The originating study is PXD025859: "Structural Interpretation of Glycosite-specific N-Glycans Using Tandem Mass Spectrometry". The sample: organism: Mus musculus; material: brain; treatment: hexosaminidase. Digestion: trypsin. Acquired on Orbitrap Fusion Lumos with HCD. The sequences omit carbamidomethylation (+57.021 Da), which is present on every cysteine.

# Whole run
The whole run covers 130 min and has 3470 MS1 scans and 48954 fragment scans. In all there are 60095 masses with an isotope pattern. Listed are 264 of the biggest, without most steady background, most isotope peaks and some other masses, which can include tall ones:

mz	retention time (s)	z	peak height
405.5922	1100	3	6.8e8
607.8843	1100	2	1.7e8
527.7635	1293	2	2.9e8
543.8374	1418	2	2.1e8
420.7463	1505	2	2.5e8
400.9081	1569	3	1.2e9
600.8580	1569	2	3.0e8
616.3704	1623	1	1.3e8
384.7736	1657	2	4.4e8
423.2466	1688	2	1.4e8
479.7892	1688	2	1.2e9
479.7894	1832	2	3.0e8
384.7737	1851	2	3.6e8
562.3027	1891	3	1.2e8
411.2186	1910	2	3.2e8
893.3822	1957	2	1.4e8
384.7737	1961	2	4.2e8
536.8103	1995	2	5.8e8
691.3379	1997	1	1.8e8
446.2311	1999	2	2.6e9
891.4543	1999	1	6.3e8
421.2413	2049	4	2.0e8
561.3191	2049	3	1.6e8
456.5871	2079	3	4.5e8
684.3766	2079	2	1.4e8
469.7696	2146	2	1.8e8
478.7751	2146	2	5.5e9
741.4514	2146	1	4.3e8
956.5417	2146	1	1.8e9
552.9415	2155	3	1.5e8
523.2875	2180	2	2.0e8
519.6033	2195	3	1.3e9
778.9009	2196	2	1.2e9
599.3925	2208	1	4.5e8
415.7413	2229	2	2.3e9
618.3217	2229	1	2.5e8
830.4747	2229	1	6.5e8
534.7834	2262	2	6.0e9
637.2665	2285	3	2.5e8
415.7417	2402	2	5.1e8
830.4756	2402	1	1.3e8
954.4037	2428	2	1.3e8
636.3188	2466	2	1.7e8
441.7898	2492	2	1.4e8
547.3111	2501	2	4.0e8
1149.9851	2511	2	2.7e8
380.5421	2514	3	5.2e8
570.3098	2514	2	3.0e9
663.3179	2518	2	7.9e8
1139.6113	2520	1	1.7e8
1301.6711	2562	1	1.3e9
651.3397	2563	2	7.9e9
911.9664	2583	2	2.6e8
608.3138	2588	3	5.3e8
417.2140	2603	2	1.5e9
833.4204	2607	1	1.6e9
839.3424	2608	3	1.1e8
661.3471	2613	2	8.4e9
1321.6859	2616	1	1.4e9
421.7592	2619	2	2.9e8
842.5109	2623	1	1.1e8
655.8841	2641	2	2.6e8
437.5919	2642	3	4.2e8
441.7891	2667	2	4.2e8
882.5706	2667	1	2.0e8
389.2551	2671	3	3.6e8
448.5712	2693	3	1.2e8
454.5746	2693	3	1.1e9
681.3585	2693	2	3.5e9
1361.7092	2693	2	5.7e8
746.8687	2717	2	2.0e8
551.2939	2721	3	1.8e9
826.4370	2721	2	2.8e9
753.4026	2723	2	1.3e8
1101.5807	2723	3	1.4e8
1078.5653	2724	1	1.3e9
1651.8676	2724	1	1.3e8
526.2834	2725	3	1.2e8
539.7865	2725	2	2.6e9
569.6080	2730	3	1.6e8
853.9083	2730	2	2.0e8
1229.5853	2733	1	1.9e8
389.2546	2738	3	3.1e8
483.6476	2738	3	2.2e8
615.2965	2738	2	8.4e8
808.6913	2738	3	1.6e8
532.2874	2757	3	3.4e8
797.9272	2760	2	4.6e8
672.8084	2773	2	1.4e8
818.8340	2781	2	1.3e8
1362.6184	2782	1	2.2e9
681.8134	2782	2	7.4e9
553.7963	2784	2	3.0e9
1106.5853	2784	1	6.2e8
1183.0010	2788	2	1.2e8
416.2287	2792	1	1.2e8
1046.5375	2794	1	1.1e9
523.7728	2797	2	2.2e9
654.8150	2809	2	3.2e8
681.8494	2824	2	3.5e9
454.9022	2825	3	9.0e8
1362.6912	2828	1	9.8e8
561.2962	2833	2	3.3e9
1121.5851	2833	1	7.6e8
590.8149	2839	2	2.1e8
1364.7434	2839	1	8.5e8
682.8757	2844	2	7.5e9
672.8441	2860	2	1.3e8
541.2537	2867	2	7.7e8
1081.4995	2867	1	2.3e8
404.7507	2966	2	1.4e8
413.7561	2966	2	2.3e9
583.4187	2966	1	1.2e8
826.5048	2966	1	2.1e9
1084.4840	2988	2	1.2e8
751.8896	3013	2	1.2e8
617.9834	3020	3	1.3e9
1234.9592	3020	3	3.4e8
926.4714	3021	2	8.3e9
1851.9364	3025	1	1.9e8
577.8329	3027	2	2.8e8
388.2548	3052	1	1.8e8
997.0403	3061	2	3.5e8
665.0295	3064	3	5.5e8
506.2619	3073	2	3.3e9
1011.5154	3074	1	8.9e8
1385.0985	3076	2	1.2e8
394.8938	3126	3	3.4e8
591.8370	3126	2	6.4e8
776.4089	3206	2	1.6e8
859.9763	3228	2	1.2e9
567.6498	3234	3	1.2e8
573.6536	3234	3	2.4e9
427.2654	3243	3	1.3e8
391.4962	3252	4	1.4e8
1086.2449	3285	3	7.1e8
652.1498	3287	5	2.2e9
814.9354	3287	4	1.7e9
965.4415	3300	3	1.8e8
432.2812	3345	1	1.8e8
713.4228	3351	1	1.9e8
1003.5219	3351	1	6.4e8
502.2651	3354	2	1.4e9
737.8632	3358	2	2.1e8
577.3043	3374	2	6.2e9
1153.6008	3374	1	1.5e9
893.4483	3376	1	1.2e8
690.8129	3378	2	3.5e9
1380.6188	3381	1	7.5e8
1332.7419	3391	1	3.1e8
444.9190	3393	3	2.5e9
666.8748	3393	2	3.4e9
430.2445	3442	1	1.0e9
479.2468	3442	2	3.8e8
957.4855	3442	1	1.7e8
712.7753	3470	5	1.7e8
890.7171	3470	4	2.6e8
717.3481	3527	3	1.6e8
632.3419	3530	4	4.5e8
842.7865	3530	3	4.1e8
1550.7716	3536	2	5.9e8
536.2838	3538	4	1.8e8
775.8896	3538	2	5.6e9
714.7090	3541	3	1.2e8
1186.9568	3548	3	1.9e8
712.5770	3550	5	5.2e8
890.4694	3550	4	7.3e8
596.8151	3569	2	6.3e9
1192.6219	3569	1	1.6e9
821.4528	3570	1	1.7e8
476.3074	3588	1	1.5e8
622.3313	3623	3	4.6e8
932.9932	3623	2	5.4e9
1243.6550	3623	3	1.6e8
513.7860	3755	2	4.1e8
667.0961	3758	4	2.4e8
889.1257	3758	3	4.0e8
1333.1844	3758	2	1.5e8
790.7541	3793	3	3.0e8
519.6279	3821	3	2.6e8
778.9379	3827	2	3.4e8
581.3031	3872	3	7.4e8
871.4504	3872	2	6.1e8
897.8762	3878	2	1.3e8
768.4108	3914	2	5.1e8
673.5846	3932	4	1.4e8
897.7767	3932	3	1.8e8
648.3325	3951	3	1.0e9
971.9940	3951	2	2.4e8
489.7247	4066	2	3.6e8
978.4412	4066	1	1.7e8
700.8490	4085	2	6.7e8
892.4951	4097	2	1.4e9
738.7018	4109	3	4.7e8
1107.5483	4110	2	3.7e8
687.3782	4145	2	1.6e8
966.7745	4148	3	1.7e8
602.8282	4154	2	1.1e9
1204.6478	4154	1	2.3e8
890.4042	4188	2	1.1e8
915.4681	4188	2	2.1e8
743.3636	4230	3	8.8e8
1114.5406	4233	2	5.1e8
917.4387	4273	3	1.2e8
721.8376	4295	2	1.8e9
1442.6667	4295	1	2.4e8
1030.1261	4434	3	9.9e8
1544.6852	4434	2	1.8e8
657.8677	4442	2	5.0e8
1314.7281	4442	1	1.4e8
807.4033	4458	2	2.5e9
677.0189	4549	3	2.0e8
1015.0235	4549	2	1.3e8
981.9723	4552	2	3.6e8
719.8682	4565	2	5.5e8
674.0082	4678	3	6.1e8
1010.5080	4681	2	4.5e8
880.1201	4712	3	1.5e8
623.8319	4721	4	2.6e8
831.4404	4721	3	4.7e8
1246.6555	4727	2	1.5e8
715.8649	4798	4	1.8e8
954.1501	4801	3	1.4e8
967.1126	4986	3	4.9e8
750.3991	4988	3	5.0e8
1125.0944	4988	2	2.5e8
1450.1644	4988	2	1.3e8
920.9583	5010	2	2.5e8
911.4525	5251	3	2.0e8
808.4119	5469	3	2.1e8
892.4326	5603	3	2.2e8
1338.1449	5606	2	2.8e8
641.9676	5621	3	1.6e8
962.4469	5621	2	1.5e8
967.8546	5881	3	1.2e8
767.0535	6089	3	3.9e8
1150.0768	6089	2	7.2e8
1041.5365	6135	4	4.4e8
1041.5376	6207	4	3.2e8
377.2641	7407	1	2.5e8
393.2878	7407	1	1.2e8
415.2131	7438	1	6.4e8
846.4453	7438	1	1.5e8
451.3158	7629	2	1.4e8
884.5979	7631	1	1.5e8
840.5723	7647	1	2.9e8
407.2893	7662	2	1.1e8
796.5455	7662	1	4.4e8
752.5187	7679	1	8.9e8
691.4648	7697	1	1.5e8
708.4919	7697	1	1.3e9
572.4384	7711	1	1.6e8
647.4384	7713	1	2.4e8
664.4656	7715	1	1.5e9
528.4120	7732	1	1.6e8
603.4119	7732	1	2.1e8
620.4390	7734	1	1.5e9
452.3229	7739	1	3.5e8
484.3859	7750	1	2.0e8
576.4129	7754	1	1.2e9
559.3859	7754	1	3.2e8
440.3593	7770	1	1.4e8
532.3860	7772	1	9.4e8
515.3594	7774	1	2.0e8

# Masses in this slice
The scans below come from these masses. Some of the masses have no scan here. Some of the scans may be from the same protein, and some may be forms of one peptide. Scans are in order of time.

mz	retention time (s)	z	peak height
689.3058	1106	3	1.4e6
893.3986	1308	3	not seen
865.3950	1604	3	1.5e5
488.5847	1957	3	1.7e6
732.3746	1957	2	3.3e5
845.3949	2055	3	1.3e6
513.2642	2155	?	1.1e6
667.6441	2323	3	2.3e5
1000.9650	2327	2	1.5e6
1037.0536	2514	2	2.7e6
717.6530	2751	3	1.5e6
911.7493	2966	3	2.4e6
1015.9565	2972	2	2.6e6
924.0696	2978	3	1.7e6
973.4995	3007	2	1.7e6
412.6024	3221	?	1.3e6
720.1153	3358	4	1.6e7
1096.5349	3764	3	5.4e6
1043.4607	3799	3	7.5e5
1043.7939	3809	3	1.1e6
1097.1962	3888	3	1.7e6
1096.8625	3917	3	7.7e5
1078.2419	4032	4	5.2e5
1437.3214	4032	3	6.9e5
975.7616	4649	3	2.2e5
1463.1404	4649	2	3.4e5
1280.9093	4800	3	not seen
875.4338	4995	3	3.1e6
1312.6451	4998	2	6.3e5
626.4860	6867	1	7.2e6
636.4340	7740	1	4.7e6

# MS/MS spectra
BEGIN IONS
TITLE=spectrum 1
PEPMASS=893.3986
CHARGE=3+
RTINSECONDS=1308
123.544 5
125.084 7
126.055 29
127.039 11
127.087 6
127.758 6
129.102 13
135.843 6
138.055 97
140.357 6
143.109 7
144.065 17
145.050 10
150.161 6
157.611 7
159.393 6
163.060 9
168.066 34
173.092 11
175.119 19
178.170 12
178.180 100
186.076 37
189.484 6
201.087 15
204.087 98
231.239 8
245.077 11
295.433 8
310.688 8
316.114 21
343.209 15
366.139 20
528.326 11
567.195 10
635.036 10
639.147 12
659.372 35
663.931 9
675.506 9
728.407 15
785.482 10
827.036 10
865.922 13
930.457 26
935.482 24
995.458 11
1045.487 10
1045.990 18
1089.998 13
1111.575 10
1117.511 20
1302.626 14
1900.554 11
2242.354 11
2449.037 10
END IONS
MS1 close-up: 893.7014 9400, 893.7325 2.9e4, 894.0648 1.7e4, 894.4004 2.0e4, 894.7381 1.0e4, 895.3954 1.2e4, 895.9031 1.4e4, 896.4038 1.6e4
Marked peaks: 175.12 y1 +R | 343.21 y3 +PA | 528.33 y5 +GK | 728.41 y7 +AE | 930.46 y9 +SD | 1302.63 y12 +EDK | 865.92 y17^2 | 1045.49 y20^2 +TEE | 1117.51 y22^2 +GS | 201.09 b2 +AE | 316.11 b3 +D | 173.09 a2 | 1045.99 y20^2 M+1
Likeliest peptide: AEDEGSTEEGGKADEDKSDAEGKPAR (confidence 90%)

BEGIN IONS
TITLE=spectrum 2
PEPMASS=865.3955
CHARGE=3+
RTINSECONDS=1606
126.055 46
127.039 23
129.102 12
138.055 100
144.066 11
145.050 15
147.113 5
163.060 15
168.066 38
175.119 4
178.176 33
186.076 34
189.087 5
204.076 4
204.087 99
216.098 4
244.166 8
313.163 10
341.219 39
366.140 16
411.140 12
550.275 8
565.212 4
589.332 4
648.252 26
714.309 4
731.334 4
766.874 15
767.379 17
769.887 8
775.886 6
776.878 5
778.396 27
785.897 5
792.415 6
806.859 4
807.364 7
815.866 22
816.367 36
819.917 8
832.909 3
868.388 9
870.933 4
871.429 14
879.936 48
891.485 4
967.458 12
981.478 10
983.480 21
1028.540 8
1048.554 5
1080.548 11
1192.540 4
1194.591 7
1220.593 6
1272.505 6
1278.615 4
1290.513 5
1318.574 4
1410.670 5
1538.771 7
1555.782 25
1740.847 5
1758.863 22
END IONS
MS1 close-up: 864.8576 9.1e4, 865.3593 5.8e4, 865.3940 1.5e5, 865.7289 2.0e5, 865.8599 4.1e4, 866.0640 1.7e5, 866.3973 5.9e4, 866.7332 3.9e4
Marked peaks: 147.11 y1 +K | 589.33 y5 | 189.09 b2 +TS | 731.33 b7 | 868.39 b8 +H | 967.46 b9 +V | 1080.55 b10 +L | 1194.59 b11 +N | 129.10 y1-H2O | 714.31 b7-NH3 | 1278.62 b12-NH3 | 138.06 oxonium HexNAc fragment | 144.07 oxonium HexNAc fragment | 168.07 oxonium HexNAc-2H2O | 186.08 oxonium HexNAc-H2O | 204.09 oxonium HexNAc | 366.14 oxonium HexHexNAc | 778.40 Y0^2 | 879.94 Y1^2 | 981.48 Y2^2 | 1555.78 Y0 | 1758.86 Y1 | 216.10 int. SQ
Likeliest peptide: TSSQNNVHVLNTNK plus an N-glycan near 1038 Da; its composition is open (confidence 90%)

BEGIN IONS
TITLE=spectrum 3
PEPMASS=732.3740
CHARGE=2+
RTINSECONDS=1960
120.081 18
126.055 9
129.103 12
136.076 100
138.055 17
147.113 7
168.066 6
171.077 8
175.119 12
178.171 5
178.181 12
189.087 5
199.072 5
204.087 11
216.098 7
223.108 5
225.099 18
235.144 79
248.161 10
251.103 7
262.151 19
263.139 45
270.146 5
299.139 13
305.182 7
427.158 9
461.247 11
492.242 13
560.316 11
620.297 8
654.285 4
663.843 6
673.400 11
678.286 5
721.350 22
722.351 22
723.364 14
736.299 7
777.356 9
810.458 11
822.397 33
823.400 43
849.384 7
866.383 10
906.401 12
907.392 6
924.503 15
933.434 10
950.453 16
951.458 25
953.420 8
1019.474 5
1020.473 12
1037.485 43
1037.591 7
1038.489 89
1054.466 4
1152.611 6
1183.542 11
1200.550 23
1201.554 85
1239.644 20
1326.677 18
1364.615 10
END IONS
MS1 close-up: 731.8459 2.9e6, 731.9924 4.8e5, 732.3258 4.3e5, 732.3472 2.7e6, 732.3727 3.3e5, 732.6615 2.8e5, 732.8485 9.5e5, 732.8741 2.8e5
Marked peaks: 175.12 y1 +R | 461.25 y4 +TQG | 560.32 y5 +V | 673.40 y6 +L | 810.46 y7 +H | 924.50 y8 +N | 1037.59 y9 +I | 1152.61 y10 +D | 1239.64 y11 +S | 1326.68 y12 +S | 663.84 y12^2 | 225.10 b2 +HS | 427.16 b4 +SD | 654.29 b6 +IN | 723.36 parent-H2O^2
Likeliest peptide: HSSDINHLVTQGR (confidence 99%)

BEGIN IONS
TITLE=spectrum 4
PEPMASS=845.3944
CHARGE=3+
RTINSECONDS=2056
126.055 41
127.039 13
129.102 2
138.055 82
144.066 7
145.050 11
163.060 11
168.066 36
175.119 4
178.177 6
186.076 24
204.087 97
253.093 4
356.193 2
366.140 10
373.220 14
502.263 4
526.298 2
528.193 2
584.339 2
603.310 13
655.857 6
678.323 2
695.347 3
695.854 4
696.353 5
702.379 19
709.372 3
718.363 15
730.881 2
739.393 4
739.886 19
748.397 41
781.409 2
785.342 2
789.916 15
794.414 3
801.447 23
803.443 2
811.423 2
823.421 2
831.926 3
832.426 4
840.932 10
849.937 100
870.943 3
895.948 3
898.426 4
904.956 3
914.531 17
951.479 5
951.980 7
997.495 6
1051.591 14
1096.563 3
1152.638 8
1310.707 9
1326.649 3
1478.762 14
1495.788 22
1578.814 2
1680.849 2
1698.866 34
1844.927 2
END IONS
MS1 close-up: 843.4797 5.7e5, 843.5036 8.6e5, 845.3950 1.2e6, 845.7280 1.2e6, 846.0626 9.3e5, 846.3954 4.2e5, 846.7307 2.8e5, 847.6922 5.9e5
Marked peaks: 175.12 y1 +R | 373.22 y3 +PT | 502.26 y4 +E | 603.31 y5 +T | 702.38 y6 +V | 801.45 y7 +V | 914.53 y8 +L | 1051.59 y9 +H | 526.30 y9^2 | 1152.64 y10 +T | 1310.71 y12 +GT | 655.86 y12^2 | 695.35 b7 | 794.41 b8 +V | 356.19 y3-NH3 | 678.32 b7-NH3 | 138.06 oxonium HexNAc fragment | 144.07 oxonium HexNAc fragment | 168.07 oxonium HexNAc-2H2O | 186.08 oxonium HexNAc-H2O | 204.09 oxonium HexNAc | 366.14 oxonium HexHexNAc | 528.19 oxonium Hex2HexNAc | 748.40 Y0^2 | 849.94 Y1^2 | 951.48 Y2^2 | 1495.79 Y0 | 1698.87 Y1 | 1844.93 Y1+Fuc | 951.98 Y2^2 M+1
Likeliest peptide: AN[+1038.3751]GTTHLVVTEPTR (confidence 90%)

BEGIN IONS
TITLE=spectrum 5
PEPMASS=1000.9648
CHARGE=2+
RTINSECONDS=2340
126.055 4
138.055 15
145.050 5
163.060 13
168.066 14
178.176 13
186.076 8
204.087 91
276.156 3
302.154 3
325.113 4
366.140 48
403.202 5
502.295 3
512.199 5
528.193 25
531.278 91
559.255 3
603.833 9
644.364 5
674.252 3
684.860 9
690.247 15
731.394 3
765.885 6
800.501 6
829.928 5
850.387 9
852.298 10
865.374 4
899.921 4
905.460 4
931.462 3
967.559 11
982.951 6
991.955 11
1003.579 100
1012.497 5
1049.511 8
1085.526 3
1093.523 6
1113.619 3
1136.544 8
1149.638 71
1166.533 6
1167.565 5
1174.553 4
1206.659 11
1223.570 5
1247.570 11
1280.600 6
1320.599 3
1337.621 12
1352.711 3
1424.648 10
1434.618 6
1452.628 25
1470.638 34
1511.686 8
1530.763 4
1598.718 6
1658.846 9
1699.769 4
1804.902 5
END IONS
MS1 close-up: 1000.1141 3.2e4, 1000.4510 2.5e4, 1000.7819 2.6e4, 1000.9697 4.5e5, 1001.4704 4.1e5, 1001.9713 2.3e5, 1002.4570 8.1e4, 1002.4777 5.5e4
Marked peaks: 276.16 y2 +EK | 531.28 y5 +PSA | 644.36 y6 +I | 731.39 y7 +S | 905.46 y9 +SS | 1049.51 y11 +GS | 1136.54 y12 +S | 1223.57 y13 +S | 1280.60 y14 +G | 1337.62 y15 +G | 1424.65 y16 +S | 1511.69 y17 +S | 1598.72 y18 +S | 1699.77 y19 +T | 850.39 y19^2 | 899.92 y20^2 +V | 302.15 b3 +MAV | 403.20 b4 +T | 865.37 b10 | 1470.64 b17 | 1320.60 y15-NH3 | 559.26 b6-H2O | 1452.63 b17-H2O | 991.96 parent-H2O^2
Likeliest peptide: MAVTSSSGGSSGSSSSIPSAEK (confidence 99%)

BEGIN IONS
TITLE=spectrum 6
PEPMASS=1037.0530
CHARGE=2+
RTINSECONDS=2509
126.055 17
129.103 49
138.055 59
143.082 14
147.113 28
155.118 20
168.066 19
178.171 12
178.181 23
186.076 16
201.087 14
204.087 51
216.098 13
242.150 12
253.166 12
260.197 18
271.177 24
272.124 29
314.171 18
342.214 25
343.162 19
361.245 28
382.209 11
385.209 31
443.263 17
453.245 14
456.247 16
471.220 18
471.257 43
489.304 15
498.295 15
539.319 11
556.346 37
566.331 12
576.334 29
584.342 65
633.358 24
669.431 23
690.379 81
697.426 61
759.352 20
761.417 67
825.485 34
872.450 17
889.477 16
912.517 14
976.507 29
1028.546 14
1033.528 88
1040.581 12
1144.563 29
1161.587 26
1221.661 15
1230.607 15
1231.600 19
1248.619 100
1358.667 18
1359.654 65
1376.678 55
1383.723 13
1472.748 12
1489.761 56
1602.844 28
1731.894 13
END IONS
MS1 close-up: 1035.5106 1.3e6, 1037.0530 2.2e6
Marked peaks: 147.11 y1 +K | 260.20 y2 +L | 361.25 y3 +T | 489.30 y4 +Q | 576.33 y5 +S | 633.36 y6 +G | 690.38 y7 +G | 761.42 y8 +A | 889.48 y9 +Q | 976.51 y10 +S | 1033.53 y11 +G | 1161.59 y12 +Q | 1248.62 y13 +S | 1376.68 y14 +Q | 1489.76 y15 +L | 1602.84 y16 +L | 1731.89 y17 +E | 271.18 b3 +KAA | 342.21 b4 +A | 471.26 b5 +E | 584.34 b6 +L | 697.43 b7 +L | 825.49 b8 +Q | 912.52 b9 +S | 1040.58 b10 +Q | 1383.72 b14 | 129.10 y1-H2O | 872.45 y9-NH3 | 1144.56 y12-NH3 | 1230.61 y13-H2O | 1231.60 y13-NH3 | 1358.67 y14-H2O | 1359.65 y14-NH3 | 1472.75 y15-NH3 | 253.17 b3-H2O | 453.25 b5-H2O | 566.33 b6-H2O | 443.26 a5 | 556.35 a6 | 669.43 a7 | 1028.55 parent-NH3^2 | 143.08 int. AA | 201.09 int. AE | 216.10 int. QS | 242.15 int. LQ | 272.12 int. AAE | 314.17 int. AEL | 343.16 int. AAAE | 385.21 int. AAEL
Likeliest peptide: KAAAELLQSQGSQAGGSQTLK (confidence 99%)

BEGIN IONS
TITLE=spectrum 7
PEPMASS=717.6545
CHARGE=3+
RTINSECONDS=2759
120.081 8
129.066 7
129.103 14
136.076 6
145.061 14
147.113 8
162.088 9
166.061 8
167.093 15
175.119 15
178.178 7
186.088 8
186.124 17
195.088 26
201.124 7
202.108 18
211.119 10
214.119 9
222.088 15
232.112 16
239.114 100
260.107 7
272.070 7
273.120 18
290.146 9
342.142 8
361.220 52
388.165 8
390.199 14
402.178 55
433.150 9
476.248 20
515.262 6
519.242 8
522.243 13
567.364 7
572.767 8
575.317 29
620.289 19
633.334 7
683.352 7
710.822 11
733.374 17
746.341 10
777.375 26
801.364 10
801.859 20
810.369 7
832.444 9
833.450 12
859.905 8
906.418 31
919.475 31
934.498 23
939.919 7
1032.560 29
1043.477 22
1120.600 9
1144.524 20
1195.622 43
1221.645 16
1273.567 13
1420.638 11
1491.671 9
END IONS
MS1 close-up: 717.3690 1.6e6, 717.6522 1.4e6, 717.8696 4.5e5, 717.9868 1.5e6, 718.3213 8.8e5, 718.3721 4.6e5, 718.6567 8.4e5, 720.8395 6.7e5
Marked peaks: 175.12 y1 +R | 361.22 y3 +SV | 476.25 y4 +N[+0.9840] | 575.32 y5 +V | 777.38 y7 +SD | 906.42 y8 +E | 1043.48 y9 +H | 522.24 y9^2 | 1144.52 y10 +T | 572.77 y10^2 | 1273.57 y11 +E | 1420.64 y12 +F | 710.82 y12^2 | 1491.67 y13 +A | 746.34 y13^2 | 810.37 y14^2 +Q | 859.91 y15^2 +V | 939.92 y16^2 +C | 145.06 b2 +SG | 273.12 b3 +Q | 433.15 b4 +C | 801.36 y14-H2O^2 | 801.86 y14-NH3^2 | 388.17 int. QCV | 120.08 immonium F
Likeliest peptide: SGQCVQAFETHESDVN[+0.9840]SVR (confidence 99%)

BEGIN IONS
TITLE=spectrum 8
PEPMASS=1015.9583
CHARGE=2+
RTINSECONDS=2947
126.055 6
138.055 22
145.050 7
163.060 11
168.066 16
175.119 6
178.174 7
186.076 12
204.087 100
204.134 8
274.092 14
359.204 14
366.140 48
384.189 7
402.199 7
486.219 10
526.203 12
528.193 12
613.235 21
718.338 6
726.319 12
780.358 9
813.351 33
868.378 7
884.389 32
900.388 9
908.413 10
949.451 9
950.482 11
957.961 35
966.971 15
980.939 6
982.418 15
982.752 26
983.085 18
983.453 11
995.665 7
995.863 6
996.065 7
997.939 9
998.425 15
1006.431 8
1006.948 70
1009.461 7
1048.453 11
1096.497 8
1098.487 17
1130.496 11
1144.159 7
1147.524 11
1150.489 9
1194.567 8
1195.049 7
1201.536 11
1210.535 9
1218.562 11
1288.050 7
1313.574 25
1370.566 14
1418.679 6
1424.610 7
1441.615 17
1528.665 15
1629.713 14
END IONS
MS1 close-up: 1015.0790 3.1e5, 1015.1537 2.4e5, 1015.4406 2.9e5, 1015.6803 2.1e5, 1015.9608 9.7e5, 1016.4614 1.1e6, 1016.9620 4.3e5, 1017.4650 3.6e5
Marked peaks: 175.12 y1 +R | 359.20 y3 +PS | 526.20 y4 +S[+79.9663] | 613.24 y5 +S | 726.32 y6 +L | 813.35 y7 +S | 884.39 y8 +A | 983.45 y9 +V | 1098.49 y10 +D | 1313.57 y12 +SQ | 1528.67 y14 +SQ | 1629.71 y15 +T | 908.41 y17^2 +SV | 402.20 b4 | 718.34 b7 +TSQ | 1048.45 b10 +SQD | 1147.52 b11 +V | 1218.56 b12 +A | 1418.68 b14 +SL | 1424.61 y13-NH3 | 384.19 b4-H2O | 486.22 b5-NH3 | 1130.50 b11-NH3 | 1201.54 b12-NH3 | 966.97 parent-H3PO4^2 | 1006.95 parent-H2O^2
Likeliest peptide: QSSVTSQSQDVASLSS[+79.9663]PSR (confidence 95%)

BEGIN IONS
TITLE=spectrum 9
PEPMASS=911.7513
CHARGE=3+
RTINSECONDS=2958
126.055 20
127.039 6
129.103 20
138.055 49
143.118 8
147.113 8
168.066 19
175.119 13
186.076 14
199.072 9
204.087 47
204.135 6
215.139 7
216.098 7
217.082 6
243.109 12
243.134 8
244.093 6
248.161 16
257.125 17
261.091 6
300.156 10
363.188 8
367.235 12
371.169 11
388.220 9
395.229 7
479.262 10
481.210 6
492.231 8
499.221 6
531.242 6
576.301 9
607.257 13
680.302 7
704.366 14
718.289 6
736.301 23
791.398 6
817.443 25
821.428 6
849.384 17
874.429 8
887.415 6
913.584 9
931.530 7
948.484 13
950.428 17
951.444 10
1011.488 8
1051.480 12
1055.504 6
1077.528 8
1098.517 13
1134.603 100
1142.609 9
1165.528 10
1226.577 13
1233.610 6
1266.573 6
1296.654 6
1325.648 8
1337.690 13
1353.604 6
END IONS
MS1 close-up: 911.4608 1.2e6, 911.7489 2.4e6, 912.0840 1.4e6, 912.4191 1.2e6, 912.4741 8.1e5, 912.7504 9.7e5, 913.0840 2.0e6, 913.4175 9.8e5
Marked peaks: 147.11 y1 +K | 248.16 y2 +T | 363.19 y3 +D | 492.23 y4 +E | 607.26 y5 +D | 736.30 y6 +E | 849.38 y7 +I | 950.43 y8 +T | 1051.48 y9 +T | 1165.53 y10 +N | 1266.57 y11 +T | 1353.60 y12 +S | 576.30 b6 | 704.37 b7 +Q | 817.44 b8 +L | 948.48 b9 +M | 1077.53 b10 +E | 129.10 y1-H2O | 718.29 y6-H2O
Likeliest peptide: KSSSSVQLMESSESTNTTIEDEDTK (confidence 99%)

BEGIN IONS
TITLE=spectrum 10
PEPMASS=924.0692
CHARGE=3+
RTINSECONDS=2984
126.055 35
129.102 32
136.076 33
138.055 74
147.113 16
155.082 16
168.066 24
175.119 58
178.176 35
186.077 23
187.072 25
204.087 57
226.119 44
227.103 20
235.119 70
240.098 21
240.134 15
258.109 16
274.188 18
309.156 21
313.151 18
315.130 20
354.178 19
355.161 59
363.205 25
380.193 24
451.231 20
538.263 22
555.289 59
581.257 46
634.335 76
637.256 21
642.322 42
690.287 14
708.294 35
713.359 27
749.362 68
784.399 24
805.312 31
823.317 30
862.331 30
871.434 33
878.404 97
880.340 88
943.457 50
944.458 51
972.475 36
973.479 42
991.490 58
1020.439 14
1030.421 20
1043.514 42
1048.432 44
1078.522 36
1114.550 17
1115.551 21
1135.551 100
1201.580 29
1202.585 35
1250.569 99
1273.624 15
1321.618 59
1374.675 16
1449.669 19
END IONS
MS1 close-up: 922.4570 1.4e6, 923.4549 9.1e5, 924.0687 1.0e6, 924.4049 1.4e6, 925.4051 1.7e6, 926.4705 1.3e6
Marked peaks: 175.12 y1 +R | 274.19 y2 +V | 634.34 y5 +SCI | 749.36 y6 +D | 878.40 y7 +E | 991.49 y8 +L | 1078.52 y9 +S | 1135.55 y10 +G | 1250.57 y11 +D | 1321.62 y12 +A | 1449.67 y13 +Q | 235.12 b2 +HP | 637.26 b6 | 708.29 b7 +A | 823.32 b8 +N[+0.9840] | 880.34 b9 +G | 1048.43 b11 +PA | 309.16 y5-NH3^2 | 973.48 y8-H2O | 690.29 b7-H2O | 805.31 b8-H2O | 862.33 b9-H2O | 1030.42 b11-H2O | 1020.44 a11 | 155.08 int. GP | 187.07 int. AN[+0.9840] | 226.12 int. GPA | 240.10 int. EQ-H2O | 258.11 int. EQ | 313.15 int. GPAS | 315.13 int. GEQ
Likeliest peptide: HPSDEAAN[+0.9840]GPASGEQADGSLEDSCIVR (confidence 99%)

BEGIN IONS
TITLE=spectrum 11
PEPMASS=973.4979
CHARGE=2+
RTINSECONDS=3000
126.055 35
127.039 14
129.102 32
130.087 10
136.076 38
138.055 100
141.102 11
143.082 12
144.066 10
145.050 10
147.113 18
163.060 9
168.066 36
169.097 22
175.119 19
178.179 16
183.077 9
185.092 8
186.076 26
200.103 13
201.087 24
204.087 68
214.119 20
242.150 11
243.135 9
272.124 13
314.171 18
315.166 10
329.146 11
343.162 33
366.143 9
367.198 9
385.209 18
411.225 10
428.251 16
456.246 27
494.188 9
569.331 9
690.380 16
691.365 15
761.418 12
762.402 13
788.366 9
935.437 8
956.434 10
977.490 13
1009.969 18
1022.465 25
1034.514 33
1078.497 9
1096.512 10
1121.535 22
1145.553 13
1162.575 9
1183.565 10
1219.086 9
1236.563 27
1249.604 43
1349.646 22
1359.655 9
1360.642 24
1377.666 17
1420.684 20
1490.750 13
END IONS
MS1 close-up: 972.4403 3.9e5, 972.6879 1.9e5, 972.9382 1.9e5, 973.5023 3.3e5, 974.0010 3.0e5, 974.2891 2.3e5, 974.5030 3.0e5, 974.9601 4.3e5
Marked peaks: 147.11 y1 +K | 691.37 y7 | 762.40 y8 +A | 977.49 y10 +SQ | 1034.51 y11 +G | 1162.58 y12 +Q | 1249.60 y13 +S | 1377.67 y14 +Q | 1490.75 y15 +L | 143.08 b2 +AA | 214.12 b3 +A | 343.16 b4 +E | 456.25 b5 +L | 569.33 b6 +L | 129.10 y1-H2O | 130.09 y1-NH3 | 1145.55 y12-NH3 | 1359.66 y14-H2O | 1360.64 y14-NH3 | 315.17 a4 | 428.25 a5 | 272.12 int. AAE | 314.17 int. AEL | 385.21 int. AAEL
Likeliest peptide: AAAELLQSQGSQAGGSQ[+0.9840]TLK (confidence 50%); else AAAELLQSQGSQ[+0.9840]AGGSQTLK (confidence 40%)

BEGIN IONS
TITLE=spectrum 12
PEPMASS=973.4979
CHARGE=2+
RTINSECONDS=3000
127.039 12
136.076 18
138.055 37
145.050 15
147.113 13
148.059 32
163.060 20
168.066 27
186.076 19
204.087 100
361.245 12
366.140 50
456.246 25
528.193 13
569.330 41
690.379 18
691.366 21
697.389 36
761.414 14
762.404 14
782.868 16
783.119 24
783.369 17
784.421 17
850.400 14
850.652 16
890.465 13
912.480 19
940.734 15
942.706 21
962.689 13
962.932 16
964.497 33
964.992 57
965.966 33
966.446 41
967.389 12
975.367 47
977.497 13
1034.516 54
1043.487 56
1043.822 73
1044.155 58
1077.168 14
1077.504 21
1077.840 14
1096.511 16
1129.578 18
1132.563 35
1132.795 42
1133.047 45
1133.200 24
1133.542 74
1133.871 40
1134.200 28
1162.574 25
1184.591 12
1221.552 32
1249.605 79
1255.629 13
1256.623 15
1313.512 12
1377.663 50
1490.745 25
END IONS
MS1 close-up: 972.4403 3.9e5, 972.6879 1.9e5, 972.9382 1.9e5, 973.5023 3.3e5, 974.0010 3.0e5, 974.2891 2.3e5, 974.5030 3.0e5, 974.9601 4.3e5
Marked peaks: 147.11 y1 +K | 361.25 y3 +TL | 691.37 y7 | 762.40 y8 +A | 890.47 y9 +Q | 977.50 y10 +S | 1034.52 y11 +G | 1162.57 y12 +Q | 1249.61 y13 +S | 1377.66 y14 +Q | 1490.75 y15 +L | 456.25 b5 | 569.33 b6 +L | 697.39 b7 +Q | 784.42 b8 +S | 912.48 b9 +Q | 1184.59 b12 +GSQ | 1255.63 b13 +A | 964.50 parent-H2O^2 | 964.99 parent-NH3^2 | 1256.62 b13 M+1
Likeliest peptide: AAAELLQSQGSQAGGSQ[+0.9840]TLK (confidence 60%); else AAAELLQSQGSQ[+0.9840]AGGSQTLK (confidence 35%)

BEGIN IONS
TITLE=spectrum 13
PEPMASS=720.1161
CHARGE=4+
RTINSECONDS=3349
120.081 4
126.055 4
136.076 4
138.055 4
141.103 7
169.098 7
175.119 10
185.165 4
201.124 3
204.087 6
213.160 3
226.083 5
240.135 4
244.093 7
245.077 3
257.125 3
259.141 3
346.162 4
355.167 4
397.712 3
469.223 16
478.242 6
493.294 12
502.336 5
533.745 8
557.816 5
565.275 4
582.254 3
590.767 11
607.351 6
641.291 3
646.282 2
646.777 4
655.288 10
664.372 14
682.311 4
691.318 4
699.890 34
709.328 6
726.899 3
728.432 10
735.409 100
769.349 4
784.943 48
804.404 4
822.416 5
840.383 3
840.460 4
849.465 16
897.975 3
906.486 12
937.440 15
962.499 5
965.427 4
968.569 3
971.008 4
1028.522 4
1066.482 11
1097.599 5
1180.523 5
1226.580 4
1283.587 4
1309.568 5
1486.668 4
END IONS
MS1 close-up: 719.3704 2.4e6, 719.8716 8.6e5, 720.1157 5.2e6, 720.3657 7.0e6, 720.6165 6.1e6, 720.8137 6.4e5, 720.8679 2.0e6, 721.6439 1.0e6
Marked peaks: 175.12 y1 +R | 822.42 y6 | 937.44 y7 +D | 469.22 y7^2 | 1066.48 y8 +E | 533.75 y8^2 | 1180.52 y9 +N | 590.77 y9^2 | 849.47 b16^2 | 906.49 b17^2 +N | 971.01 b18^2 +E | 1028.52 b19^2 +D | 582.25 y9-NH3^2 | 840.46 b16-H2O^2 | 897.98 b17-NH3^2 | 962.50 b18-NH3^2 | 120.08 immonium F | 136.08 immonium Y
Likeliest peptide: TPASQPFVLPM[+15.9949]GVISRNEDYPRACR (confidence 60%)

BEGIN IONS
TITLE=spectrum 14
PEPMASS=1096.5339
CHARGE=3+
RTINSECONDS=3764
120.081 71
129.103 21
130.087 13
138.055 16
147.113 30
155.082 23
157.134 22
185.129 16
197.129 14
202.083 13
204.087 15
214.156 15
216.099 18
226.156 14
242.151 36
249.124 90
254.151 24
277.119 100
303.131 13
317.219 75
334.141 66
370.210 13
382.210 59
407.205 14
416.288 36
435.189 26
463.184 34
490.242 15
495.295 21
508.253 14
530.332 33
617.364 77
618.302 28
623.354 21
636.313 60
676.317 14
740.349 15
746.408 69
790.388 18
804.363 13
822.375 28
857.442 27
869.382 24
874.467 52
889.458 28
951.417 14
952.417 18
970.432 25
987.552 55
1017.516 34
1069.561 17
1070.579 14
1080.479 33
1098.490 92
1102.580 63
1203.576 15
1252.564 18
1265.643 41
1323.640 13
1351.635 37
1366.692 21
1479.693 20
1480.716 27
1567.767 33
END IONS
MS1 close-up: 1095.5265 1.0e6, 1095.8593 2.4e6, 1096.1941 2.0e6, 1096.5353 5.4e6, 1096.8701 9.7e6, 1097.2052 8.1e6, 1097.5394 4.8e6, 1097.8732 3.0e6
Marked peaks: 147.11 y1 +K | 317.22 y3 +GL | 416.29 y4 +V | 530.33 y5 +N | 617.36 y6 +S | 746.41 y7 +E | 874.47 y8 +Q | 987.55 y9 +L | 1102.58 y10 +D | 1265.64 y11 +Y | 1366.69 y12 +T | 1567.77 y14 +SN | 277.12 b2 +FE | 334.14 b3 +G | 463.18 b4 +E | 869.38 b8 | 970.43 b9 +T | 1098.49 b10 +Q | 1252.56 b12 +PG | 1351.64 b13 +V | 676.32 b13^2 | 1479.69 b14 +Q | 740.35 b14^2 | 129.10 y1-H2O | 130.09 y1-NH3 | 857.44 y8-NH3 | 952.42 b9-H2O | 1080.48 b10-H2O | 249.12 a2 | 435.19 a4 | 1323.64 a13 | 155.08 int. PG | 202.08 int. SN | 214.16 int. QL-CO | 216.10 int. QS | 242.15 int. QL | 254.15 int. PGV | 303.13 int. SNT | 370.21 int. QLQ | 382.21 int. QPGV | 407.21 int. PATH | 495.30 int. PGVQL | 508.25 int. PATHT | 623.35 int. PGVQLQ | 636.31 int. PATHTQ | 120.08 immonium F
Likeliest peptide: FEGEPATHTQPGVQLQSNTYDLQESNVGLK (confidence 99%)

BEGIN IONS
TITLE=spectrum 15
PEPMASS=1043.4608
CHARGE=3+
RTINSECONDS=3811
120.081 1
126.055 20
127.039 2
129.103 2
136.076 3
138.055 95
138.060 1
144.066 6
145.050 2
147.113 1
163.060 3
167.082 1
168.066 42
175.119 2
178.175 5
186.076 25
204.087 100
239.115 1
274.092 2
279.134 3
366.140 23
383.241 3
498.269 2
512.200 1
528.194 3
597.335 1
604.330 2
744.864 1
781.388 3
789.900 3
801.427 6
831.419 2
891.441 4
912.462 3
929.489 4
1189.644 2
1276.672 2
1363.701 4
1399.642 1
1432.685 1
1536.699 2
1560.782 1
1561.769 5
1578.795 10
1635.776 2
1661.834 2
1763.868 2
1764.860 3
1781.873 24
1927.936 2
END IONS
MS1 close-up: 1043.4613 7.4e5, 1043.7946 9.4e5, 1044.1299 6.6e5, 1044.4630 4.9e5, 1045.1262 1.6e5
Marked peaks: 147.11 y1 +K | 383.24 y3 +HV | 498.27 y4 +D | 597.34 y5 +V | 801.43 y7 +GF | 929.49 y8 +Q | 1189.64 y10 +FI | 1276.67 y11 +S | 1363.70 y12 +S | 1432.69 b13 | 129.10 y1-H2O | 912.46 y8-NH3 | 138.06 oxonium HexNAc fragment | 144.07 oxonium HexNAc fragment | 168.07 oxonium HexNAc-2H2O | 186.08 oxonium HexNAc-H2O | 204.09 oxonium HexNAc | 366.14 oxonium HexHexNAc | 512.20 oxonium HexHexNAcFuc | 528.19 oxonium Hex2HexNAc | 789.90 Y0^2 | 891.44 Y1^2 | 1578.80 Y0 | 1781.87 Y1 | 1927.94 Y1+Fuc | 120.08 immonium F
Likeliest peptide: TNSSFIQGFVDHVK carrying about 1550 Da of N-glycan of unsettled composition (confidence 90%)

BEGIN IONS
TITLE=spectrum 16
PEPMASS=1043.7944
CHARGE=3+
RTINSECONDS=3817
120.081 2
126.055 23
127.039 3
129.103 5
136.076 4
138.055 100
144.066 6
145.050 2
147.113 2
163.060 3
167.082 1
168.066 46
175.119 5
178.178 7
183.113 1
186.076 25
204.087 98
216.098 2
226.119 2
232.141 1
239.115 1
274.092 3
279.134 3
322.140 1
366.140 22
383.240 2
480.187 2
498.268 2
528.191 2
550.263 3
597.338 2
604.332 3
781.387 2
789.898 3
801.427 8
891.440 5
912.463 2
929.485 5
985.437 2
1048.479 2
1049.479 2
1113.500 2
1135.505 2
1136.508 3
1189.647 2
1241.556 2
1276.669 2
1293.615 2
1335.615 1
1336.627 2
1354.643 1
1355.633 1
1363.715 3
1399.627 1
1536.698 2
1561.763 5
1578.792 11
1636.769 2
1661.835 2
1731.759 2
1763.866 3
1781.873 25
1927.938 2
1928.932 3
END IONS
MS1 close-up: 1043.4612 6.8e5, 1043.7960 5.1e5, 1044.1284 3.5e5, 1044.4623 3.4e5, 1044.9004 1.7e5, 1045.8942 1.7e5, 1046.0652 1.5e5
Marked peaks: 147.11 y1 +K | 383.24 y3 +HV | 498.27 y4 +D | 597.34 y5 +V | 801.43 y7 +GF | 929.49 y8 +Q | 1189.65 y10 +FI | 1276.67 y11 +S | 1363.72 y12 +S | 216.10 b2 +TN | 129.10 y1-H2O | 912.46 y8-NH3 | 138.06 oxonium HexNAc fragment | 144.07 oxonium HexNAc fragment | 168.07 oxonium HexNAc-2H2O | 186.08 oxonium HexNAc-H2O | 204.09 oxonium HexNAc | 366.14 oxonium HexHexNAc | 528.19 oxonium Hex2HexNAc | 789.90 Y0^2 | 891.44 Y1^2 | 1578.79 Y0 | 1781.87 Y1 | 1927.94 Y1+Fuc | 322.14 int. SSF | 120.08 immonium F | 1928.93 Y1+Fuc M+1
Likeliest peptide: TNSSFIQGFVDHVK, glycosylated (about 1550 Da of glycan, composition uncertain), taking the precursor as the M+1 isotope peak (confidence 90%)

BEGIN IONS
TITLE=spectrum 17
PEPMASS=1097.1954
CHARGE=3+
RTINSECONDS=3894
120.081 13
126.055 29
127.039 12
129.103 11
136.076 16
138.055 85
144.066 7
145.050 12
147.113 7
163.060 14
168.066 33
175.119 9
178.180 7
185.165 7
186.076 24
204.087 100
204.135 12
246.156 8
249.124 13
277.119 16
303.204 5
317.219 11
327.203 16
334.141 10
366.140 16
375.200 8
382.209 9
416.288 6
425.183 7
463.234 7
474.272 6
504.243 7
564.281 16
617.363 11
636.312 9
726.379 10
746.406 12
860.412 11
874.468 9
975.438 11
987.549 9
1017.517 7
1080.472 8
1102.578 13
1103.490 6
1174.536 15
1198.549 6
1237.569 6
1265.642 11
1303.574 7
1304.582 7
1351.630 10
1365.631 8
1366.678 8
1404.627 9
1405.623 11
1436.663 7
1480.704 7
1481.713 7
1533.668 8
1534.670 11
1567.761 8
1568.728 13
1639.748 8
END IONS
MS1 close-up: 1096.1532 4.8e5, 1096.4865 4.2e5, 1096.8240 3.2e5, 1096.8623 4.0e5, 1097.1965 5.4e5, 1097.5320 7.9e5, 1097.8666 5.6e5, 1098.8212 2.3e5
Marked peaks: 147.11 y1 +K | 317.22 y3 +GL | 416.29 y4 +V | 617.36 y6 +SN | 746.41 y7 +E | 874.47 y8 +Q | 987.55 y9 +L | 1102.58 y10 +D | 1265.64 y11 +Y | 1366.68 y12 +T | 1481.71 y13 +N[+0.9840] | 277.12 b2 +FE | 334.14 b3 +G | 1351.63 b13 | 129.10 y1-H2O | 1080.47 b10-H2O | 249.12 a2 | 382.21 int. QPGV | 636.31 int. PATHTQ | 120.08 immonium F | 136.08 immonium Y
Likeliest peptide: FEGEPATHTQPGVQLQSN[+0.9840]TYDLQESNVGLK as its M+1 isotope (confidence 70%); else FEGEPATHTQPGVQ[+0.9840]LQSN[+0.9840]TYDLQESNVGLK (confidence 10%); else FEGEPATHTQPGVQLQ[+0.9840]SN[+0.9840]TYDLQESNVGLK (confidence 5%)

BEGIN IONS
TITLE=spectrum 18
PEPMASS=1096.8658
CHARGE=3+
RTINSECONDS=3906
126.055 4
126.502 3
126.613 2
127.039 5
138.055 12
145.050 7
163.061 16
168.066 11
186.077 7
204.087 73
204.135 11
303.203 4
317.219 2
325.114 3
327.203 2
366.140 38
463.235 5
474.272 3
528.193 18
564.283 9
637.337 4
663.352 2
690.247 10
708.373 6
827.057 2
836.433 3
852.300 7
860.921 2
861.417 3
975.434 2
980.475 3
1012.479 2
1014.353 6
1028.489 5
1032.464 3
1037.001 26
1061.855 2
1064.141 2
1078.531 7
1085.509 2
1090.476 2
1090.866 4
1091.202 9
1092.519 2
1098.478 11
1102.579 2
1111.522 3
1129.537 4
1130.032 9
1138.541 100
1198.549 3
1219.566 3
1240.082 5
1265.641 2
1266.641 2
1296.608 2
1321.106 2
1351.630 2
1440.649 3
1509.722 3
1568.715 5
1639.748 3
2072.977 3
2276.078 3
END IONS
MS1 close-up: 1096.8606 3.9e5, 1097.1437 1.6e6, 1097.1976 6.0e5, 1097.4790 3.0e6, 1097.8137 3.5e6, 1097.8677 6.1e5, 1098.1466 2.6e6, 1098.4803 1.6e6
Marked peaks: 317.22 y3 +GLK | 1102.58 y10 | 1265.64 y11 +Y | 1098.48 b10 | 1351.63 b13 +PGV | 860.92 b16^2 +QLQ | 1012.48 b19^2 +SN[+0.9840]T | 1090.87 parent-H2O^3 | 861.42 b16^2 M+1 | 1091.20 parent-H2O^3 M+1 | 1266.64 y11 M+1
Likeliest peptide: FEGEPATHTQPGVQLQSN[+0.9840]TYDLQESNVGLK (confidence 20%); else FEGEPATHTQPGVQLQ[+0.9840]SNTYDLQESNVGLK (confidence 10%); else FEGEPATHTQPGVQLQSNTYDLQESNVGLK as its M+1 isotope (confidence 10%); else FEGEPATHTQPGVQ[+0.9840]LQSNTYDLQESNVGLK (confidence 10%)

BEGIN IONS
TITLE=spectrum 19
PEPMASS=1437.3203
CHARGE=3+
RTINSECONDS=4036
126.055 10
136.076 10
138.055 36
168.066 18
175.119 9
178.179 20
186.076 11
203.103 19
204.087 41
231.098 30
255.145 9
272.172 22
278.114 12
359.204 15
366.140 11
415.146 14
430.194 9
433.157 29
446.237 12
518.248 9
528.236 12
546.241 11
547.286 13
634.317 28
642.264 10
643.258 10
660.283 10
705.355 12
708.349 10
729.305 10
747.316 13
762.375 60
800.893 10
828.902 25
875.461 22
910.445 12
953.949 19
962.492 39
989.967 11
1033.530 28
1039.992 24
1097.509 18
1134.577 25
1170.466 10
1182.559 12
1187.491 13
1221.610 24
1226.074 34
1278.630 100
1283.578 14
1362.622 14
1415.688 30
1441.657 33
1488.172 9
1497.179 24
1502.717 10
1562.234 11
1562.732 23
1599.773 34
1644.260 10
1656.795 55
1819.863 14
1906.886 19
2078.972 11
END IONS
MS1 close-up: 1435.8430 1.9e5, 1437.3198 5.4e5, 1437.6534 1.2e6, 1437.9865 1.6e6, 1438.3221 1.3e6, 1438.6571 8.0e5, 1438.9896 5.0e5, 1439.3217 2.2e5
Marked peaks: 175.12 y1 +R | 272.17 y2 +P | 359.20 y3 +S | 446.24 y4 +S | 547.29 y5 +T | 634.32 y6 +S | 705.36 y7 +A | 762.38 y8 +G | 875.46 y9 +L | 962.49 y10 +S | 1033.53 y11 +A | 1134.58 y12 +T | 1221.61 y13 +S | 1278.63 y14 +G | 1415.69 y15 +H | 708.35 y15^2 | 1502.72 y16 +S | 1599.77 y17 +P | 1656.80 y18 +G | 828.90 y18^2 | 1819.86 y19 +Y | 1906.89 y20 +S | 953.95 y20^2 | 2078.97 y22 +TA | 1039.99 y22^2 | 1097.51 y23^2 +D | 1182.56 y25^2 +GI | 1226.07 y26^2 +S | 1283.58 y27^2 +D | 1362.62 y29^2 +SA | 1441.66 y31^2 +GT | 1562.23 y33^2 +LQ | 231.10 b2 +TE | 433.16 b4 +SD | 546.24 b5 +L | 660.28 b6 +N | 747.32 b7 +S | 1187.49 b10 +YNY | 255.15 y2-NH3 | 1497.18 y32-NH3^2 | 415.15 b4-H2O | 528.24 b5-H2O | 643.26 b6-NH3 | 729.31 b7-H2O | 1170.47 b10-NH3 | 203.10 a2 | 518.25 a5 | 278.11 int. YN | 430.19 int. SDLN | 136.08 immonium Y | 1562.73 y33^2 M+1
Likeliest peptide: TESDLNSYNYLQGTSADSGIDTASYGPSHGSTASLGASTSSPR (confidence 90%)

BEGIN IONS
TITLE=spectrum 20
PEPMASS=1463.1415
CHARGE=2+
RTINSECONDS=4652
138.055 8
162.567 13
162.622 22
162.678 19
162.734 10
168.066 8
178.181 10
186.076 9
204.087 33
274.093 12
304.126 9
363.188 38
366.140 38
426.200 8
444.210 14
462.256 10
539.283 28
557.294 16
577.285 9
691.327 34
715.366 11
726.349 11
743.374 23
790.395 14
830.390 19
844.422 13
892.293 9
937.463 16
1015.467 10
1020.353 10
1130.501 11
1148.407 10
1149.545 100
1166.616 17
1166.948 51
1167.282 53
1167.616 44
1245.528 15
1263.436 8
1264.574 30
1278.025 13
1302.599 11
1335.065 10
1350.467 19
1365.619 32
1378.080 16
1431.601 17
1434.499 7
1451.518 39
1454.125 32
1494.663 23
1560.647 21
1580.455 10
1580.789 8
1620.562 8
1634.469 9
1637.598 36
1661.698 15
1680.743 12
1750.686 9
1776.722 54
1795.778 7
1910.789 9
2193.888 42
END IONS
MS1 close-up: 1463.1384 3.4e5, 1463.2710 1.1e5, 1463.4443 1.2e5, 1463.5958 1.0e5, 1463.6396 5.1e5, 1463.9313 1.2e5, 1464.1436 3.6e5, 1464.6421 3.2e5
Marked peaks: 363.19 y3 +SEK | 462.26 y4 +V | 577.29 y5 +D | 691.33 y6 +N | 790.40 y7 +V | 937.46 y8 +F | 1149.55 y10 +PD | 1264.57 y11 +D | 1365.62 y12 +T | 1494.66 y13 +E | 1680.74 y14 +W | 1795.78 y15 +D | 1910.79 y16 +D | 1278.03 y23^2 | 1378.08 y25^2 +SI | 715.37 b7 | 830.39 b8 +D | 1015.47 b11 +GGA | 1130.50 b12 +D | 1245.53 b13 +D | 1431.60 b14 +W | 1560.65 b15 +E | 1661.70 b16 +T | 1776.72 b17 +D | 2193.89 y20-NH3 | 1454.13 parent-H2O^2
Likeliest peptide: AVSITQDDGGADDWETDPDFVNDVSEK (confidence 99%)

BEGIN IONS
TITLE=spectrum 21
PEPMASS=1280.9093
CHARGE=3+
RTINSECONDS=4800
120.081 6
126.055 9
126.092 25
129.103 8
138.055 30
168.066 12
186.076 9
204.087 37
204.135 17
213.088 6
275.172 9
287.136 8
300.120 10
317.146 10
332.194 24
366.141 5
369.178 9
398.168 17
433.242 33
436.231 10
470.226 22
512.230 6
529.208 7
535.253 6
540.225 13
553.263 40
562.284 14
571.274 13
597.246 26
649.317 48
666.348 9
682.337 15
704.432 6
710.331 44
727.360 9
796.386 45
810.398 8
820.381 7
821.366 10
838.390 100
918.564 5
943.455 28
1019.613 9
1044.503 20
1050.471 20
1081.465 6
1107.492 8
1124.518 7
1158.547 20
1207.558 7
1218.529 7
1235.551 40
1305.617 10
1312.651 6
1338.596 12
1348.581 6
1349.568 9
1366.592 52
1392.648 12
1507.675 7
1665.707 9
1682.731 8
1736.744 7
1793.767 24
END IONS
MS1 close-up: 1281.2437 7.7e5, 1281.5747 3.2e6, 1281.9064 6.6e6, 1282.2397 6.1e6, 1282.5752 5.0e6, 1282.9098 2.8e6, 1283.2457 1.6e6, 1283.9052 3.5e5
Marked peaks: -
Likeliest peptide: no reliable match

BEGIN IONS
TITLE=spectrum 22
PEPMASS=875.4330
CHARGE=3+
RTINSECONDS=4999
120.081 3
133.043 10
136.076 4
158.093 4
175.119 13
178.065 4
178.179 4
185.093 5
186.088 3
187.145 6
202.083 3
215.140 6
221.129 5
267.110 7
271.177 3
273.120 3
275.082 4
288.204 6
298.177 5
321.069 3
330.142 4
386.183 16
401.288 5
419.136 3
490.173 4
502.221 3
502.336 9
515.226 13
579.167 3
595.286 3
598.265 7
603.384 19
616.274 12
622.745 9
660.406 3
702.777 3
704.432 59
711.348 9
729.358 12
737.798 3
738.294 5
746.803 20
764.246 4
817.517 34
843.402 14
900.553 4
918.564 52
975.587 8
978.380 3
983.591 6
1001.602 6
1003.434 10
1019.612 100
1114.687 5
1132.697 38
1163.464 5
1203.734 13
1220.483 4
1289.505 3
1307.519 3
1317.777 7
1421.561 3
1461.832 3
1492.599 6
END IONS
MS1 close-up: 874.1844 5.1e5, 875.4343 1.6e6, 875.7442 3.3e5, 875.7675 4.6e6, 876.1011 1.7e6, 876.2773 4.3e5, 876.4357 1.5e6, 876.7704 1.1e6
Marked peaks: 175.12 y1 +R | 288.20 y2 +L | 401.29 y3 +I | 502.34 y4 +T | 603.38 y5 +T | 704.43 y6 +T | 817.52 y7 +L | 918.56 y8 +T | 1019.61 y9 +T | 1132.70 y10 +L | 1203.73 y11 +A | 1317.78 y12 +N | 1461.83 y14 +GS | 386.18 b3 +TFH | 515.23 b4 +E | 616.27 b5 +T | 729.36 b6 +L | 843.40 b7 +N | 1003.43 b8 +C | 502.22 b8^2 | 1163.46 b9 +C | 1220.48 b10 +G | 1307.52 b11 +S | 1421.56 b12 +N | 1492.60 b13 +A | 746.80 b13^2 | 158.09 y1-NH3 | 271.18 y2-NH3 | 900.55 y8-H2O | 1001.60 y9-H2O | 1114.69 y10-H2O | 598.27 b5-H2O | 711.35 b6-H2O | 1289.51 b11-H2O | 702.78 b12-NH3^2 | 737.80 b13-H2O^2 | 738.29 b13-NH3^2 | 221.13 a2 | 186.09 int. NA | 187.15 int. TL-CO | 202.08 int. SN | 215.14 int. TL | 267.11 int. HE | 273.12 int. SNA | 275.08 int. NC | 321.07 int. CC | 330.14 int. GSNA | 419.14 int. CGSN | 120.08 immonium F | 133.04 immonium C(cam)
Likeliest peptide: TFHETLNCCGSNALTTLTTTILR (confidence 99%)

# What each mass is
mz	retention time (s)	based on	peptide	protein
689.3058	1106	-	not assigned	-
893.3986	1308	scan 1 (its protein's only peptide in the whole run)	AEDEGSTEEGGKADEDKSDAEGKPAR	Tceal5 (rests on one peptide)
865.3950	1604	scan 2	TSSQNNVHVLNTNK plus an N-glycan near 1038 Da; its composition is open	Cntn3
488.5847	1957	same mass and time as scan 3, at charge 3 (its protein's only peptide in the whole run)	HSSDINHLVTQGR	Fnbp1l (rests on one peptide)
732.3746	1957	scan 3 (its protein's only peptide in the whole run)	HSSDINHLVTQGR	Fnbp1l (rests on one peptide)
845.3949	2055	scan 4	AN[+1038.3751]GTTHLVVTEPTR	Cntn3
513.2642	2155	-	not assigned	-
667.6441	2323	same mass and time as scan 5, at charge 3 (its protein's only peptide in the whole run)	MAVTSSSGGSSGSSSSIPSAEK	Mprip (rests on one peptide)
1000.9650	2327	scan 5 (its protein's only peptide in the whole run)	MAVTSSSGGSSGSSSSIPSAEK	Mprip (rests on one peptide)
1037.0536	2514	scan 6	KAAAELLQSQGSQAGGSQTLK	Septin6
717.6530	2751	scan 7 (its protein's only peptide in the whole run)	SGQCVQAFETHESDVN[+0.9840]SVR	Gnb5 (rests on one peptide)
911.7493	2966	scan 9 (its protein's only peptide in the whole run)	KSSSSVQLMESSESTNTTIEDEDTK	calcium/calmodulin-dependent protein kinase (O93559) (rests on one peptide)
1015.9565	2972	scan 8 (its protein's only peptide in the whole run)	QSSVTSQSQDVASLSS[+79.9663]PSR	Atp2b2 (rests on one peptide)
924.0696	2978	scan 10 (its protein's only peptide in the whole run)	HPSDEAAN[+0.9840]GPASGEQADGSLEDSCIVR	Smpd3 (rests on one peptide)
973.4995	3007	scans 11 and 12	AAAELLQSQGSQAGGSQ[+0.9840]TLK (site uncertain)	Septin6
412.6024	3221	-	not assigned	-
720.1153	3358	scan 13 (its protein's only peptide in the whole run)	TPASQPFVLPM[+15.9949]GVISRNEDYPRACR (uncertain)	FBXO31, if the peptide is right (rests on one peptide)
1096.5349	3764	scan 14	FEGEPATHTQPGVQLQSNTYDLQESNVGLK	Septin6
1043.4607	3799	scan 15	TNSSFIQGFVDHVK, glycosylated (about 1550 Da of glycan, composition uncertain)	Psap
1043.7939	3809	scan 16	TNSSFIQGFVDHVK carrying about 1550 Da of N-glycan of unsettled composition, taking the precursor as the M+1 isotope peak	Psap
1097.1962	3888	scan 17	FEGEPATHTQPGVQLQSN[+0.9840]TYDLQESNVGLK as its M+1 isotope (modification uncertain)	Septin6
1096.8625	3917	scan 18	FEGEPATHTQPGVQLQSN[+0.9840]TYDLQESNVGLK (only a guess)	Septin6, if the peptide is right
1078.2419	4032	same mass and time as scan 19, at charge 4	TESDLNSYNYLQGTSADSGIDTASYGPSHGSTASLGASTSSPR	-
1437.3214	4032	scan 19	TESDLNSYNYLQGTSADSGIDTASYGPSHGSTASLGASTSSPR	-
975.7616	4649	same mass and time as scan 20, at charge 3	AVSITQDDGGADDWETDPDFVNDVSEK	Cttn
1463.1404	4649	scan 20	AVSITQDDGGADDWETDPDFVNDVSEK	Cttn
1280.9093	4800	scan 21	not assigned	-
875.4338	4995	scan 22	TFHETLNCCGSNALTTLTTTILR	Cd81
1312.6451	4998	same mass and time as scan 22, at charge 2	TFHETLNCCGSNALTTLTTTILR	Cd81
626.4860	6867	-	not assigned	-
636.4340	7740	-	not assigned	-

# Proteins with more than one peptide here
- Scans 2 and 4: 2 peptides of Contactin-3 (Cntn3, Q07409). These scans cover residues 488-501 and 944-957 of its 1028 residues.
- Scans 6, 11, 12, 14 and 17: 3 peptides of Septin-6 (Septin6, Q9R1T4). These scans cover residues 67-96 and 400-420 of its 434 residues. Scan 18 may belong here too.